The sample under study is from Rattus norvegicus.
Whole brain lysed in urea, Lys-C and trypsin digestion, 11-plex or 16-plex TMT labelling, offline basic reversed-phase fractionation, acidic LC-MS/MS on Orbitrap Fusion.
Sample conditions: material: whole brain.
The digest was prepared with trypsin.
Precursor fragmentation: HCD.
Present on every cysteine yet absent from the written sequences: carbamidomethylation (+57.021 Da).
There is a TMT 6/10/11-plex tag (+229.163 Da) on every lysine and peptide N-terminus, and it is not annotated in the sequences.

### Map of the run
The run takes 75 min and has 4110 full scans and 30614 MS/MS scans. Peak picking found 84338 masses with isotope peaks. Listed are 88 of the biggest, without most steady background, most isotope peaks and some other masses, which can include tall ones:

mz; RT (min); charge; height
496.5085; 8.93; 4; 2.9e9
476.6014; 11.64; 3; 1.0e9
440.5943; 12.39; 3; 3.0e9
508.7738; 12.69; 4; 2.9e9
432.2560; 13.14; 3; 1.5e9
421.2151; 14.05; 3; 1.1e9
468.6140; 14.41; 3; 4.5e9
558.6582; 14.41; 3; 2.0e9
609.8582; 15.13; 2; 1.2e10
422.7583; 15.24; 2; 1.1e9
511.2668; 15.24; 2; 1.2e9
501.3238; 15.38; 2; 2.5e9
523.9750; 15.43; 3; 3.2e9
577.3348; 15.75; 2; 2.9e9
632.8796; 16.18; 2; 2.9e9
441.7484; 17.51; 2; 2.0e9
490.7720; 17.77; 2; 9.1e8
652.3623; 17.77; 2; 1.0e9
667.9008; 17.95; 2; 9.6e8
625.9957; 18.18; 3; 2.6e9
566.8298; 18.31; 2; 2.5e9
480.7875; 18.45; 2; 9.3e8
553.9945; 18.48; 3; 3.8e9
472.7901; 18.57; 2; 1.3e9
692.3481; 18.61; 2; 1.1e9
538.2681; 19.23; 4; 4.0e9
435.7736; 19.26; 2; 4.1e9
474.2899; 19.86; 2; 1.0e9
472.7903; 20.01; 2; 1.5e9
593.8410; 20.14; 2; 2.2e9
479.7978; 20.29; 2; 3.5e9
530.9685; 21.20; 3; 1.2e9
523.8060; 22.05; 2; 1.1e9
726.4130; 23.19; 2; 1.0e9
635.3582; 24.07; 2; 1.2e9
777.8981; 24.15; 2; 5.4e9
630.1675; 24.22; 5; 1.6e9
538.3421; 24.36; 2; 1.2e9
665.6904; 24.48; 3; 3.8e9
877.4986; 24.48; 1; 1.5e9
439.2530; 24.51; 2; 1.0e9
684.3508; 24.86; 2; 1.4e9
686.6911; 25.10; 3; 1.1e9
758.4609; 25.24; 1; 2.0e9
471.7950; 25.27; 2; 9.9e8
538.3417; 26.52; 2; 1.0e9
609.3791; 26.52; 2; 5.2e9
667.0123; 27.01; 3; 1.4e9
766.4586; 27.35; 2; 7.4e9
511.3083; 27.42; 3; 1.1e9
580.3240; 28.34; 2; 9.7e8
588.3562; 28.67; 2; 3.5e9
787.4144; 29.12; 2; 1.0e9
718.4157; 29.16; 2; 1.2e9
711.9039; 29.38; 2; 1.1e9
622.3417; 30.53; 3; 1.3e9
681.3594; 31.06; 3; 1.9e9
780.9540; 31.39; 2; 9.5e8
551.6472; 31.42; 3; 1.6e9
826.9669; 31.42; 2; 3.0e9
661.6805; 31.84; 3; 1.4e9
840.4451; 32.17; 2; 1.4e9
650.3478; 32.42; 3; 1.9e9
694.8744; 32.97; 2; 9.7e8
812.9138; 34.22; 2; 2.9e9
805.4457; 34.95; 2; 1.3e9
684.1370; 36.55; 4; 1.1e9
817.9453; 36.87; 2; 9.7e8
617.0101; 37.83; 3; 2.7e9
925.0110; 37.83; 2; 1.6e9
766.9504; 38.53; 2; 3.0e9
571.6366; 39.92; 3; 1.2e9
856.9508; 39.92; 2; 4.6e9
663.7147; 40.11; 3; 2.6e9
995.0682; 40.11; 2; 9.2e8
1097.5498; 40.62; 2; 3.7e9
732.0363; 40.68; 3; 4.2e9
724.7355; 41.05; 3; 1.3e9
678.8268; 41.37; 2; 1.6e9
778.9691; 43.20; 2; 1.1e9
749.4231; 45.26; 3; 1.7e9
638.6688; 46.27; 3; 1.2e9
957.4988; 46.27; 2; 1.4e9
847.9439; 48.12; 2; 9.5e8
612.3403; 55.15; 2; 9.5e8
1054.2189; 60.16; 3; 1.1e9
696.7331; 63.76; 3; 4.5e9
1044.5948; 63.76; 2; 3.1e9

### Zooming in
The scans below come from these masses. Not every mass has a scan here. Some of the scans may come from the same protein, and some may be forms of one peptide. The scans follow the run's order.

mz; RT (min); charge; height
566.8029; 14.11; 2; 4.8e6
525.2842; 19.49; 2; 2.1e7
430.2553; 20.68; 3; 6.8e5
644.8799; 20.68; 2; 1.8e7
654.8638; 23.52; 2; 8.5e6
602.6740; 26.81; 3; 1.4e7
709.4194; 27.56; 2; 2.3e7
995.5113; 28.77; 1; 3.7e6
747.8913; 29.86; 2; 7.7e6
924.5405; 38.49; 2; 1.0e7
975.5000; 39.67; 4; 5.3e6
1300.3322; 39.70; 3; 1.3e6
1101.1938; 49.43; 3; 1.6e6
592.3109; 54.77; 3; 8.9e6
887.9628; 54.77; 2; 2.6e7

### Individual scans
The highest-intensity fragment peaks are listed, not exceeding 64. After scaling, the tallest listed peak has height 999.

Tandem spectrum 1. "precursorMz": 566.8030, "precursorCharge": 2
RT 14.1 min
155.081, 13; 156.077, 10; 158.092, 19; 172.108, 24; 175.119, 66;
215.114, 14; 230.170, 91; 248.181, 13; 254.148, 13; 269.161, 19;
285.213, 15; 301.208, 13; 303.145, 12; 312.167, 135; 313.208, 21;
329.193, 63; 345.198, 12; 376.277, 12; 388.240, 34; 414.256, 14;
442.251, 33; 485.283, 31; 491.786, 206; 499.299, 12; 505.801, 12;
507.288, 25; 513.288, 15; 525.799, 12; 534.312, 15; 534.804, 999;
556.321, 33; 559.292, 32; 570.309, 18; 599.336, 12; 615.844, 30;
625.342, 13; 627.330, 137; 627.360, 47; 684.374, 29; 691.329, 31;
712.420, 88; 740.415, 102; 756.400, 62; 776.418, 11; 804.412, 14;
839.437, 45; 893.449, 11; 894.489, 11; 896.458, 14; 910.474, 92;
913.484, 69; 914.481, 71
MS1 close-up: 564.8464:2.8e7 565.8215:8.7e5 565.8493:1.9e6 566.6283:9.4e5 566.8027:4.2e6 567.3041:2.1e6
Shortlist:
1. M(ox)EAGGIPGR (secure, 99%)
Source protein: Adenylate cyclase type 3 (Adcy3, P21932)
Fragment ions: 175.119 (y1); 329.193 (y3); 499.299 (y5); 556.321 (y6); 627.360 (y7); 756.400 (y8); 691.329 (b5); 804.412 (b6); 158.092 (y1-NH3); 215.114 (y2-NH3); 312.167 (y3-NH3); 442.251 (b2-CH4SO); 513.288 (b3-CH4SO); 570.309 (b4-CH4SO); 627.330 (b5-CH4SO); 740.415 (b6-CH4SO); 894.489 (b8-CH4SO); 776.418 (a6); 534.804 (precursor-CH4SO++); 230.170 (tag ion)

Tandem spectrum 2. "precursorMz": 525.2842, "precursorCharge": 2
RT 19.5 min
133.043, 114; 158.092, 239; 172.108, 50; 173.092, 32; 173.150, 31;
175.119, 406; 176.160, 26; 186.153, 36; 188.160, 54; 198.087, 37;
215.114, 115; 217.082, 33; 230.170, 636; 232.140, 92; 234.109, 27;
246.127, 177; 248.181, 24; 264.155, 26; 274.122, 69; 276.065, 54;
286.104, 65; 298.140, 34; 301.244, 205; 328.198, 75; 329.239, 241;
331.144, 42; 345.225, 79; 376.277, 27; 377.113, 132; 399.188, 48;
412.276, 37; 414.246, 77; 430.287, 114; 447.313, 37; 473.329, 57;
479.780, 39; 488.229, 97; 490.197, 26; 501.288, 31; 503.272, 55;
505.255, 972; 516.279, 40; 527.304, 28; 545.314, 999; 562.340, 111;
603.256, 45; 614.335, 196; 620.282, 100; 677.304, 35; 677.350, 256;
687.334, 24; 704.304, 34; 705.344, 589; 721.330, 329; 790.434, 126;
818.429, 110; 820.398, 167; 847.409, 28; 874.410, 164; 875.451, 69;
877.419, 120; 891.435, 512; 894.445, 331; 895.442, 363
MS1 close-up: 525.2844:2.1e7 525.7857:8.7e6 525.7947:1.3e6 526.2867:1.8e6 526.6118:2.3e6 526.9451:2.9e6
Shortlist:
1. VTDCLGR (secure, 99%)
Source protein: Phospholipid scramblase (Plscr4, A0ABK0M2G4)
Fragment ions: 175.119 (y1); 232.140 (y2); 345.225 (y3); 505.255 (y4); 620.282 (y5); 721.330 (y6); 329.239 (b1); 430.287 (b2); 545.314 (b3); 705.344 (b4); 818.429 (b5); 875.451 (b6); 158.092 (y1-NH3); 215.114 (y2-NH3); 328.198 (y3-NH3); 488.229 (y4-NH3); 603.256 (y5-NH3); 704.304 (y6-NH3); 412.276 (b2-H2O); 527.304 (b3-H2O); 687.334 (b4-H2O); 301.244 (a1); 677.350 (a4); 790.434 (a5); 516.279 (precursor-H2O++); 217.082 (int TD); 246.127 (int CL-CO); 274.122 (int CL); 276.065 (int DC); 331.144 (int CLG); 377.113 (int TDC); 490.197 (int TDCL); 133.043 (imm. C(cam)); 230.170 (tag ion)

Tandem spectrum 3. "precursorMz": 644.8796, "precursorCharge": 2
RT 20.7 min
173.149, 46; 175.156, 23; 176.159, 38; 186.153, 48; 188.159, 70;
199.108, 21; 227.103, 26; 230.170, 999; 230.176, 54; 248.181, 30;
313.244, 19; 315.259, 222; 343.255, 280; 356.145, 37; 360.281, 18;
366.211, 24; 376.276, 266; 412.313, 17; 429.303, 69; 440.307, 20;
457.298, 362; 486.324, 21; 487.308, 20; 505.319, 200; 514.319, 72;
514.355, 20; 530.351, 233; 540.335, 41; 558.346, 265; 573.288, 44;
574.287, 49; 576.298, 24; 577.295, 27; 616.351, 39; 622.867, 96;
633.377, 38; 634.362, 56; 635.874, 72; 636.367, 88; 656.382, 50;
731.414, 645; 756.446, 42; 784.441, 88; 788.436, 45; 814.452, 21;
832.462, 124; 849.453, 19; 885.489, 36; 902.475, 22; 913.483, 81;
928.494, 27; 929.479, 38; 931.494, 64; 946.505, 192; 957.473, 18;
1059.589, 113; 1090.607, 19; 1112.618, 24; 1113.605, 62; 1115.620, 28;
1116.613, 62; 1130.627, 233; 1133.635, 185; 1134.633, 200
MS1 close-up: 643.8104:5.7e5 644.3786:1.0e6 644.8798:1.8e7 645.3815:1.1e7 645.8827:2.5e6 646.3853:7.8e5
Shortlist:
1. LNTPEEK (secure, 99%)
Source protein: TP53-binding protein 1 (Tp53bp1, F1M842)
Fragment ions: 376.276 (y1); 505.319 (y2); 634.362 (y3); 731.414 (y4); 366.211 (y4++); 832.462 (y5); 946.505 (y6); 343.255 (b1); 457.298 (b2); 558.346 (b3); 784.441 (b5); 913.483 (b6); 487.308 (y2-H2O); 616.351 (y3-H2O); 814.452 (y5-H2O); 928.494 (y6-H2O); 929.479 (y6-NH3); 540.335 (b3-H2O); 315.259 (a1); 429.303 (a2); 530.351 (a3); 756.446 (a5); 885.489 (a6); 635.874 (precursor-H2O++); 636.367 (precursor-NH3++); 199.108 (int TP); 227.103 (int PE); 356.145 (int PEE); 230.170 (tag ion)

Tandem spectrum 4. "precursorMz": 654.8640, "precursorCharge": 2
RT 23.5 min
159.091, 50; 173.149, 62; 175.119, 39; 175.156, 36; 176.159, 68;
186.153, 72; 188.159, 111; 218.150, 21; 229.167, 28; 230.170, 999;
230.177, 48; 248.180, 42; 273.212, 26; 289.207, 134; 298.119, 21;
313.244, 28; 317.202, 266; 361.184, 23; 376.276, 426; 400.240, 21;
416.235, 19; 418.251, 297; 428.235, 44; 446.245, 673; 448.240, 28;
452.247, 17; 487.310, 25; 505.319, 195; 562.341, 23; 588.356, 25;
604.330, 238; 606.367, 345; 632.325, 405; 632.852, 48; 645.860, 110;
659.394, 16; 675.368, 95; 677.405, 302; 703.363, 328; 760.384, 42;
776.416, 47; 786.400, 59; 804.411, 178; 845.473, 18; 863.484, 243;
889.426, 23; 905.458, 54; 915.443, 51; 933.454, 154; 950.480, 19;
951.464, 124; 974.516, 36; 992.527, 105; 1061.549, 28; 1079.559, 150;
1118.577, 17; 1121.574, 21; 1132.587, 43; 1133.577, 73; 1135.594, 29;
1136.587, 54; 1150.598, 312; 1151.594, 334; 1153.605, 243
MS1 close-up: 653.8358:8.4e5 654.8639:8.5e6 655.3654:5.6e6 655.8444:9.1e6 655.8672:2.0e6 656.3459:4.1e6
Shortlist:
1. SEWATEK (secure, 99%)
Source protein: Interleukin-6 receptor subunit beta (Il6st, P40190)
Fragment ions: 376.276 (y1); 505.319 (y2); 606.367 (y3); 677.405 (y4); 863.484 (y5); 992.527 (y6); 317.202 (b1); 446.245 (b2); 632.325 (b3); 703.363 (b4); 804.411 (b5); 933.454 (b6); 487.310 (y2-H2O); 588.356 (y3-H2O); 659.394 (y4-H2O); 845.473 (y5-H2O); 974.516 (y6-H2O); 428.235 (b2-H2O); 786.400 (b5-H2O); 915.443 (b6-H2O); 289.207 (a1); 418.251 (a2); 604.330 (a3); 675.368 (a4); 776.416 (a5); 905.458 (a6); 645.860 (precursor-H2O++); 159.091 (imm. W); 230.170 (tag ion)

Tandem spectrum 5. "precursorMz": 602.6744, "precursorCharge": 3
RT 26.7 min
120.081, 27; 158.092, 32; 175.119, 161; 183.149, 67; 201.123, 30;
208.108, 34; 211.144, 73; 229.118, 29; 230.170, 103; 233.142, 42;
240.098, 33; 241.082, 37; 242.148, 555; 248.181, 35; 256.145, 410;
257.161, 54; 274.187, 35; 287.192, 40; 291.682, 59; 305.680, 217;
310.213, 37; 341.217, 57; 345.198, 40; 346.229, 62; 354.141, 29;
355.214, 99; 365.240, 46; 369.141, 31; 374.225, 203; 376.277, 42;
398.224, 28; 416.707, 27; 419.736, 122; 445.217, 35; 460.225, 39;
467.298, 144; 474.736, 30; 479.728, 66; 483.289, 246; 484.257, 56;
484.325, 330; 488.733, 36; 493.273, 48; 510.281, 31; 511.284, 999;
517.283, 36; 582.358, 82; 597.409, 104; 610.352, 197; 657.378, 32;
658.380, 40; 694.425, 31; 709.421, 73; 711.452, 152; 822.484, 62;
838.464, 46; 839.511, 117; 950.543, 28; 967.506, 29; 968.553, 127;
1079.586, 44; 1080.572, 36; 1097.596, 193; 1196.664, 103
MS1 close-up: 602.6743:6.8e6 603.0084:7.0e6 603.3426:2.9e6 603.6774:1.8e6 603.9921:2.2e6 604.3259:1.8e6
Shortlist:
1. GSHVVEEQNLPLVR (secure, 99%)
Source protein: TP53-binding protein 1 (Tp53bp1, F1M842)
Fragment ions: 175.119 (y1); 274.187 (y2); 484.325 (y4); 597.409 (y5); 711.452 (y6); 839.511 (y7); 968.553 (y8); 1097.596 (y9); 1196.664 (y10); 287.192 (b1); 374.225 (b2); 511.284 (b3); 256.145 (b3++); 610.352 (b4); 305.680 (b4++); 709.421 (b5); 355.214 (b5++); 838.464 (b6); 419.736 (b6++); 967.506 (b7); 484.257 (b7++); 158.092 (y1-NH3); 257.161 (y2-NH3); 467.298 (y4-NH3); 694.425 (y6-NH3); 822.484 (y7-NH3); 950.543 (y8-H2O); 1079.586 (y9-H2O); 1080.572 (y9-NH3); 493.273 (b3-H2O); 346.229 (a2); 483.289 (a3); 582.358 (a4); 183.149 (int LP-CO); 201.123 (int VE-CO); 211.144 (int LP); 229.118 (int VE); 310.213 (int PLV); 230.170 (tag ion)

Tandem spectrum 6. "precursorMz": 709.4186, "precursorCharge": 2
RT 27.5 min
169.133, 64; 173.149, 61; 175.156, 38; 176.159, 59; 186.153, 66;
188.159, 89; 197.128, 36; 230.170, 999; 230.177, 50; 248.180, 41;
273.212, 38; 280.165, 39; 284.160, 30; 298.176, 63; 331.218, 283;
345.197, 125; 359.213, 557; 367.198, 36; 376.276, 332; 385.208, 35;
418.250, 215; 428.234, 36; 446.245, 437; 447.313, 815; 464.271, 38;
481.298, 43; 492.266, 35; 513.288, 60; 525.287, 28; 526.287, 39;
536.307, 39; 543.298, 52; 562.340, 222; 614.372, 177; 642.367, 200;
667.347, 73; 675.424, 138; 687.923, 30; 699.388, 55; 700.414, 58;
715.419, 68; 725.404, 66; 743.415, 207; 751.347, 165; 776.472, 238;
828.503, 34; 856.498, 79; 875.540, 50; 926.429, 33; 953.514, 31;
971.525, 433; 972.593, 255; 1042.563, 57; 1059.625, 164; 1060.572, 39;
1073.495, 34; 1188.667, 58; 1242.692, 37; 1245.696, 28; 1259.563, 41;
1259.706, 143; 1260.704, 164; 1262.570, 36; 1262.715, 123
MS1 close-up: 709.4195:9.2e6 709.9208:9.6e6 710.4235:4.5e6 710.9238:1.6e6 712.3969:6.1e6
Shortlist:
1. ESPVTLDAK (secure, 99%)
Source protein: TP53-binding protein 1 (Tp53bp1, F1M842)
Fragment ions: 376.276 (y1); 447.313 (y2); 562.340 (y3); 675.424 (y4); 776.472 (y5); 875.540 (y6); 972.593 (y7); 1059.625 (y8); 359.213 (b1); 446.245 (b2); 543.298 (b3); 642.367 (b4); 743.415 (b5); 856.498 (b6); 971.525 (b7); 1042.563 (b8); 428.234 (b2-H2O); 525.287 (b3-H2O); 725.404 (b5-H2O); 953.514 (b7-H2O); 331.218 (a1); 418.250 (a2); 614.372 (a4); 715.419 (a5); 828.503 (a6); 700.414 (precursor-H2O++); 169.133 (int PV-CO); 197.128 (int PV); 280.165 (int PVT-H2O); 284.160 (int SPV); 298.176 (int PVT); 385.208 (int SPVT); 526.287 (int PVTLD); 230.170 (tag ion)

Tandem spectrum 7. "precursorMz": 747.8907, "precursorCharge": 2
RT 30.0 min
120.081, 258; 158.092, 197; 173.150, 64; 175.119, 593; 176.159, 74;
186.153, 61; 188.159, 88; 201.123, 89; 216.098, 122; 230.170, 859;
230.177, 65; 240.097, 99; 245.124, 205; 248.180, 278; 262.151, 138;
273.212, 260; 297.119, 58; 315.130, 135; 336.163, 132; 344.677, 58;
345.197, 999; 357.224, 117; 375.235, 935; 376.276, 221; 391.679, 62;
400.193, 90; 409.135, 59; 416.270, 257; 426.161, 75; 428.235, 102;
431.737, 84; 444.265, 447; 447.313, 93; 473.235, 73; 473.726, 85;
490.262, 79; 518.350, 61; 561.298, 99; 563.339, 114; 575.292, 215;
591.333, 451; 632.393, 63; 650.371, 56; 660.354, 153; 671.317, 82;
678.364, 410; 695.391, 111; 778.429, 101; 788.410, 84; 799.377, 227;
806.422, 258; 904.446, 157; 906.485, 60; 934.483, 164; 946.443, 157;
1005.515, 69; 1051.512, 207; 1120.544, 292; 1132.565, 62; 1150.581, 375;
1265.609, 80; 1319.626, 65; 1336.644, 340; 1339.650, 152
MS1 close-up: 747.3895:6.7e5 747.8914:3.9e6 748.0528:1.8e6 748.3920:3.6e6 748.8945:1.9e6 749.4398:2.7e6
Shortlist:
1. DVFSQQADLSR (secure, 99%)
Source protein: Serpin family A member 3M (Serpina3m, F1LR92)
Fragment ions: 175.119 (y1); 262.151 (y2); 375.235 (y3); 490.262 (y4); 561.298 (y5); 904.446 (y8); 1051.512 (y9); 1150.581 (y10); 345.197 (b1); 444.265 (b2); 591.333 (b3); 678.364 (b4); 806.422 (b5); 934.483 (b6); 1005.515 (b7); 1120.544 (b8); 158.092 (y1-NH3); 245.124 (y2-NH3); 357.224 (y3-H2O); 473.235 (y4-NH3); 1132.565 (y10-H2O); 660.354 (b4-H2O); 788.410 (b5-H2O); 416.270 (a2); 563.339 (a3); 650.371 (a4); 778.429 (a5); 906.485 (a6); 201.123 (int LS); 216.098 (int SQ); 315.130 (int QAD); 120.081 (imm. F); 230.170 (tag ion)

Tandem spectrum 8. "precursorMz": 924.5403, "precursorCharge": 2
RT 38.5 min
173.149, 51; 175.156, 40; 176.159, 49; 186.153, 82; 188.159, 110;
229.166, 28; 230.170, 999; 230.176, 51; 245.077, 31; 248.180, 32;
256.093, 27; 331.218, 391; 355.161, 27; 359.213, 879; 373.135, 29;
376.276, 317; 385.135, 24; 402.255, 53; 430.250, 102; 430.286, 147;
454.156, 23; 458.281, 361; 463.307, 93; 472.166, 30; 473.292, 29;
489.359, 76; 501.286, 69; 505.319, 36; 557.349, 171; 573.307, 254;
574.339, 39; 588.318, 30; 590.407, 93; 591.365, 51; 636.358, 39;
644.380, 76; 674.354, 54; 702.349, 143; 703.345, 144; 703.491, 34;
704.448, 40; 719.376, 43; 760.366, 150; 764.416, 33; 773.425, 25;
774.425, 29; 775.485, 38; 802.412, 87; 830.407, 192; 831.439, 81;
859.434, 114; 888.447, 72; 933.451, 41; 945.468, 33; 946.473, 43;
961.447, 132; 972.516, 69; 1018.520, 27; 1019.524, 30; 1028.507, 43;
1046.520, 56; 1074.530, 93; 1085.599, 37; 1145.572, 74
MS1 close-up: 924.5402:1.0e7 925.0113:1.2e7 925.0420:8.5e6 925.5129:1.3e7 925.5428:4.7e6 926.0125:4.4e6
Shortlist:
1. EVVSEDGTVITIK (secure, 99%)
Source protein: Kelch domain containing 4 (Klhdc4, D3ZU48)
Fragment ions: 376.276 (y1); 489.359 (y2); 590.407 (y3); 703.491 (y4); 359.213 (b1); 458.281 (b2); 557.349 (b3); 644.380 (b4); 773.425 (b5); 888.447 (b6); 945.468 (b7); 1046.520 (b8); 1028.507 (b8-H2O); 331.218 (a1); 430.286 (a2); 1018.520 (a8); 245.077 (int ED); 230.170 (tag ion); 1019.524 (a8 M+1)
Probable second peptide in the scan: EVDEQMLAIQSK/2 at m/z 925.01, with 463.307 (y2); 573.307 (b3); 591.365 (y3); 702.349 (b4); 704.448 (y4); 775.485 (y5); 830.407 (b5); 961.447 (b6); 1074.530 (b7); 1145.572 (b8)

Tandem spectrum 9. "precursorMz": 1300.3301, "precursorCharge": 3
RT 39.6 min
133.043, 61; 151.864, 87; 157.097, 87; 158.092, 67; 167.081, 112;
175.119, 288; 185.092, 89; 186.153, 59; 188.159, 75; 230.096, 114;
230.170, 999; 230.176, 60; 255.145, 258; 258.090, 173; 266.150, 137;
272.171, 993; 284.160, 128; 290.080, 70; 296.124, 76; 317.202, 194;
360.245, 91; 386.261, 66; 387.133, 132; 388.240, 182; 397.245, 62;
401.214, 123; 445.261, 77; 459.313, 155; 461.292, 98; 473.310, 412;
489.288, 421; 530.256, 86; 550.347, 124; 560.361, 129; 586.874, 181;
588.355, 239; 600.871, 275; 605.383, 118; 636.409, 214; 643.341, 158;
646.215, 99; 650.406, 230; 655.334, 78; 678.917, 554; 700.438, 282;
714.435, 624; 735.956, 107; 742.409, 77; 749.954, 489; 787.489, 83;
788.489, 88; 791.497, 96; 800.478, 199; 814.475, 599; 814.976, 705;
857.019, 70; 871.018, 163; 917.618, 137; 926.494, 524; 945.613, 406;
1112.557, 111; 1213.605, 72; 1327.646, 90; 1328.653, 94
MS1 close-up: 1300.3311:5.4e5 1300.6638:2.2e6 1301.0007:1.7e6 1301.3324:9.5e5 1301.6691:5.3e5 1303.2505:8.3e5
Shortlist:
1. SATVKPGTVGAAELVSPCESGDNTGEPSVLEEPR (secure, 99%)
Source protein: TP53-binding protein 1 (Tp53bp1, F1M842)
Fragment ions: 175.119 (y1); 272.171 (y2); 401.214 (y3); 530.256 (y4); 643.341 (y5); 742.409 (y6); 926.494 (y8); 1112.557 (y10); 1213.605 (y11); 1327.646 (y12); 317.202 (b1); 388.240 (b2); 489.288 (b3); 588.355 (b4); 945.613 (b5); 473.310 (b5++); 550.347 (b7++); 600.871 (b8++); 650.406 (b9++); 678.917 (b10++); 714.435 (b11++); 749.954 (b12++); 814.475 (b13++); 871.018 (b14++); 158.092 (y1-NH3); 255.145 (y2-NH3); 360.245 (a2); 461.292 (a3); 560.361 (a4); 917.618 (a5); 157.097 (int VG); 167.081 (int SP-H2O); 185.092 (int SP); 230.096 (int PC-CO); 258.090 (int PC); 266.150 (int VSP-H2O); 284.160 (int VSP); 290.080 (int CE); 387.133 (int PCE); 397.245 (int LVSP); 646.215 (int PCESGD); 655.334 (int PSVLEE); 133.043 (imm. C(cam)); 230.170 (tag ion); 814.976 (b13++ M+1); 1328.653 (y12 M+1)

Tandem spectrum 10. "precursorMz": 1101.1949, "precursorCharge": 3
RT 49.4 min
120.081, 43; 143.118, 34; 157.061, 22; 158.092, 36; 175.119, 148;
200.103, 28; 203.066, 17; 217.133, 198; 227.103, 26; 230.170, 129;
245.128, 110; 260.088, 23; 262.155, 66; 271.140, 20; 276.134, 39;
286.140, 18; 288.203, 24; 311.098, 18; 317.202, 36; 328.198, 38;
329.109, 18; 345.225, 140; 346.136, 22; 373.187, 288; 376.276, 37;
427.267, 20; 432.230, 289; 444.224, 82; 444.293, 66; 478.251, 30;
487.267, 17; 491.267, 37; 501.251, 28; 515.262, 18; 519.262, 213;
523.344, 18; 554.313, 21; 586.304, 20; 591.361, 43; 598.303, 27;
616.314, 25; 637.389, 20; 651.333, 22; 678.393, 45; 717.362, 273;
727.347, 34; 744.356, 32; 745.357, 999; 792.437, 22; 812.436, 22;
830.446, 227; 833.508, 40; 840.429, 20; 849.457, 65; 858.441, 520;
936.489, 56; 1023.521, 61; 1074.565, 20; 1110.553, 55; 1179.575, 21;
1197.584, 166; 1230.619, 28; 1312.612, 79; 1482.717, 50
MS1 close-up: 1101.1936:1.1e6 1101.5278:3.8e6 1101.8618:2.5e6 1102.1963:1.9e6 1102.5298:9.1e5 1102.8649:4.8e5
Shortlist:
1. SDSPEIPFQAATGSSDGLDSSSSGNSFVGLR (secure, 99%)
Source protein: TP53-binding protein 1 (Tp53bp1, F1M842)
Fragment ions: 175.119 (y1); 288.203 (y2); 345.225 (y3); 444.293 (y4); 591.361 (y5); 678.393 (y6); 792.437 (y7); 849.457 (y8); 936.489 (y9); 1023.521 (y10); 1110.553 (y11); 1197.584 (y12); 1312.612 (y13); 1482.717 (y15); 317.202 (b1); 432.230 (b2); 519.262 (b3); 616.314 (b4); 745.357 (b5); 858.441 (b6); 1230.619 (b9); 158.092 (y1-NH3); 328.198 (y3-NH3); 427.267 (y4-NH3); 1179.575 (y12-H2O); 501.251 (b3-H2O); 598.303 (b4-H2O); 727.347 (b5-H2O); 840.429 (b6-H2O); 491.267 (a3); 717.362 (a5); 830.446 (a6); 200.103 (int QA); 203.066 (int DS); 217.133 (int PF-CO); 227.103 (int PE); 245.128 (int PF); 260.088 (int SDG); 271.140 (int QAA); 276.134 (int FQ); 286.140 (int DGL); 346.136 (int SSGN); 373.187 (int PFQ); 444.224 (int PFQA); 515.262 (int PFQAA); 120.081 (imm. F); 230.170 (tag ion)

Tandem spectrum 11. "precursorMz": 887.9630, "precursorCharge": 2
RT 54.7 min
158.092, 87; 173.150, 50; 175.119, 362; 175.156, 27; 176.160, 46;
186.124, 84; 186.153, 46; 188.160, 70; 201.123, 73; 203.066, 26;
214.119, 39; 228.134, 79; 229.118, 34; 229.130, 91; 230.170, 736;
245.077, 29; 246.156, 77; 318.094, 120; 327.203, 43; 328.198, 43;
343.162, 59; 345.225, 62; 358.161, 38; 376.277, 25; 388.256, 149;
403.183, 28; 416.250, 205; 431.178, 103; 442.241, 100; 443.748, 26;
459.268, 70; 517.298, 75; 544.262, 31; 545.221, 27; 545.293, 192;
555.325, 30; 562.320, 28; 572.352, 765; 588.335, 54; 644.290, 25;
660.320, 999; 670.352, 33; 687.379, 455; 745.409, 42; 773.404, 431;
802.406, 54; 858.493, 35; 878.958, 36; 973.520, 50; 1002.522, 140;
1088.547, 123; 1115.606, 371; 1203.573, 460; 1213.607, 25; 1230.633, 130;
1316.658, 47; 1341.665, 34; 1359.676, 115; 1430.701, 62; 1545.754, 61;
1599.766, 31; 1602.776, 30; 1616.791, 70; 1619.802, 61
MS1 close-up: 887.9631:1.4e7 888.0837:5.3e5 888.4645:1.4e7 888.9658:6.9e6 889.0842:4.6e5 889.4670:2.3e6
Shortlist:
1. WEDILSDDINVAR (secure, 99%)
Source protein: Cartilage acidic protein 1 (Crtac1, A0A096MJG4)
Fragment ions: 175.119 (y1); 246.156 (y2); 345.225 (y3); 459.268 (y4); 572.352 (y5); 687.379 (y6); 802.406 (y7); 1002.522 (y9); 1115.606 (y10); 1230.633 (y11); 1359.676 (y12); 416.250 (b1); 545.293 (b2); 660.320 (b3); 773.404 (b4); 973.520 (b6); 1088.547 (b7); 1203.573 (b8); 1316.658 (b9); 1430.701 (b10); 158.092 (y1-NH3); 229.130 (y2-NH3); 328.198 (y3-NH3); 442.241 (y4-NH3); 555.325 (y5-NH3); 670.352 (y6-NH3); 1213.607 (y11-NH3); 1341.665 (y12-H2O); 388.256 (a1); 517.298 (a2); 745.409 (a4); 878.958 (precursor-H2O++); 186.124 (int NV-CO); 201.123 (int LS); 203.066 (int SD); 214.119 (int NV); 228.134 (int IN); 229.118 (int DI); 245.077 (int ED); 318.094 (int SDD); 327.203 (int INV); 343.162 (int DIN); 358.161 (int EDI); 431.178 (int LSDD); 230.170 (tag ion)

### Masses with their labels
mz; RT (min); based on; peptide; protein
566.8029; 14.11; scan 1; M(ox)EAGGIPGR; Adcy3
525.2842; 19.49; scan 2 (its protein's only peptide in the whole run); VTDCLGR; Plscr4 (rests on one peptide)
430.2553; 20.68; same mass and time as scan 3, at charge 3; LNTPEEK; Tp53bp1
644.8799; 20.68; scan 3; LNTPEEK; Tp53bp1
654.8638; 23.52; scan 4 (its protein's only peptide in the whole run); SEWATEK; Il6st (rests on one peptide)
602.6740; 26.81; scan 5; GSHVVEEQNLPLVR; Tp53bp1
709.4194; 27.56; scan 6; ESPVTLDAK; Tp53bp1
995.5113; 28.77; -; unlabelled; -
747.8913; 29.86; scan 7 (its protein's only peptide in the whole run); DVFSQQADLSR; Serpina3m (rests on one peptide)
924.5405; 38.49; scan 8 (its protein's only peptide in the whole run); EVVSEDGTVITIK; Klhdc4 (rests on one peptide)
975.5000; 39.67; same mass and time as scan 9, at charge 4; SATVKPGTVGAAELVSPCESGDNTGEPSVLEEPR; Tp53bp1
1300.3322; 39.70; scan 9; SATVKPGTVGAAELVSPCESGDNTGEPSVLEEPR; Tp53bp1
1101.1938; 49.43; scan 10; SDSPEIPFQAATGSSDGLDSSSSGNSFVGLR; Tp53bp1
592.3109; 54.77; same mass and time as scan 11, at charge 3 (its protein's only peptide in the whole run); WEDILSDDINVAR; Crtac1 (rests on one peptide)
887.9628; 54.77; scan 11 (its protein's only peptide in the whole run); WEDILSDDINVAR; Crtac1 (rests on one peptide)

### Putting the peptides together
- Scans 3, 5, 6, 9 and 10: 5 peptides of TP53-binding protein 1 (Tp53bp1, F1M842). These scans cover residues 250-263, 803-809, 859-867, 1460-1490 and 1686-1719 of its 1972 residues.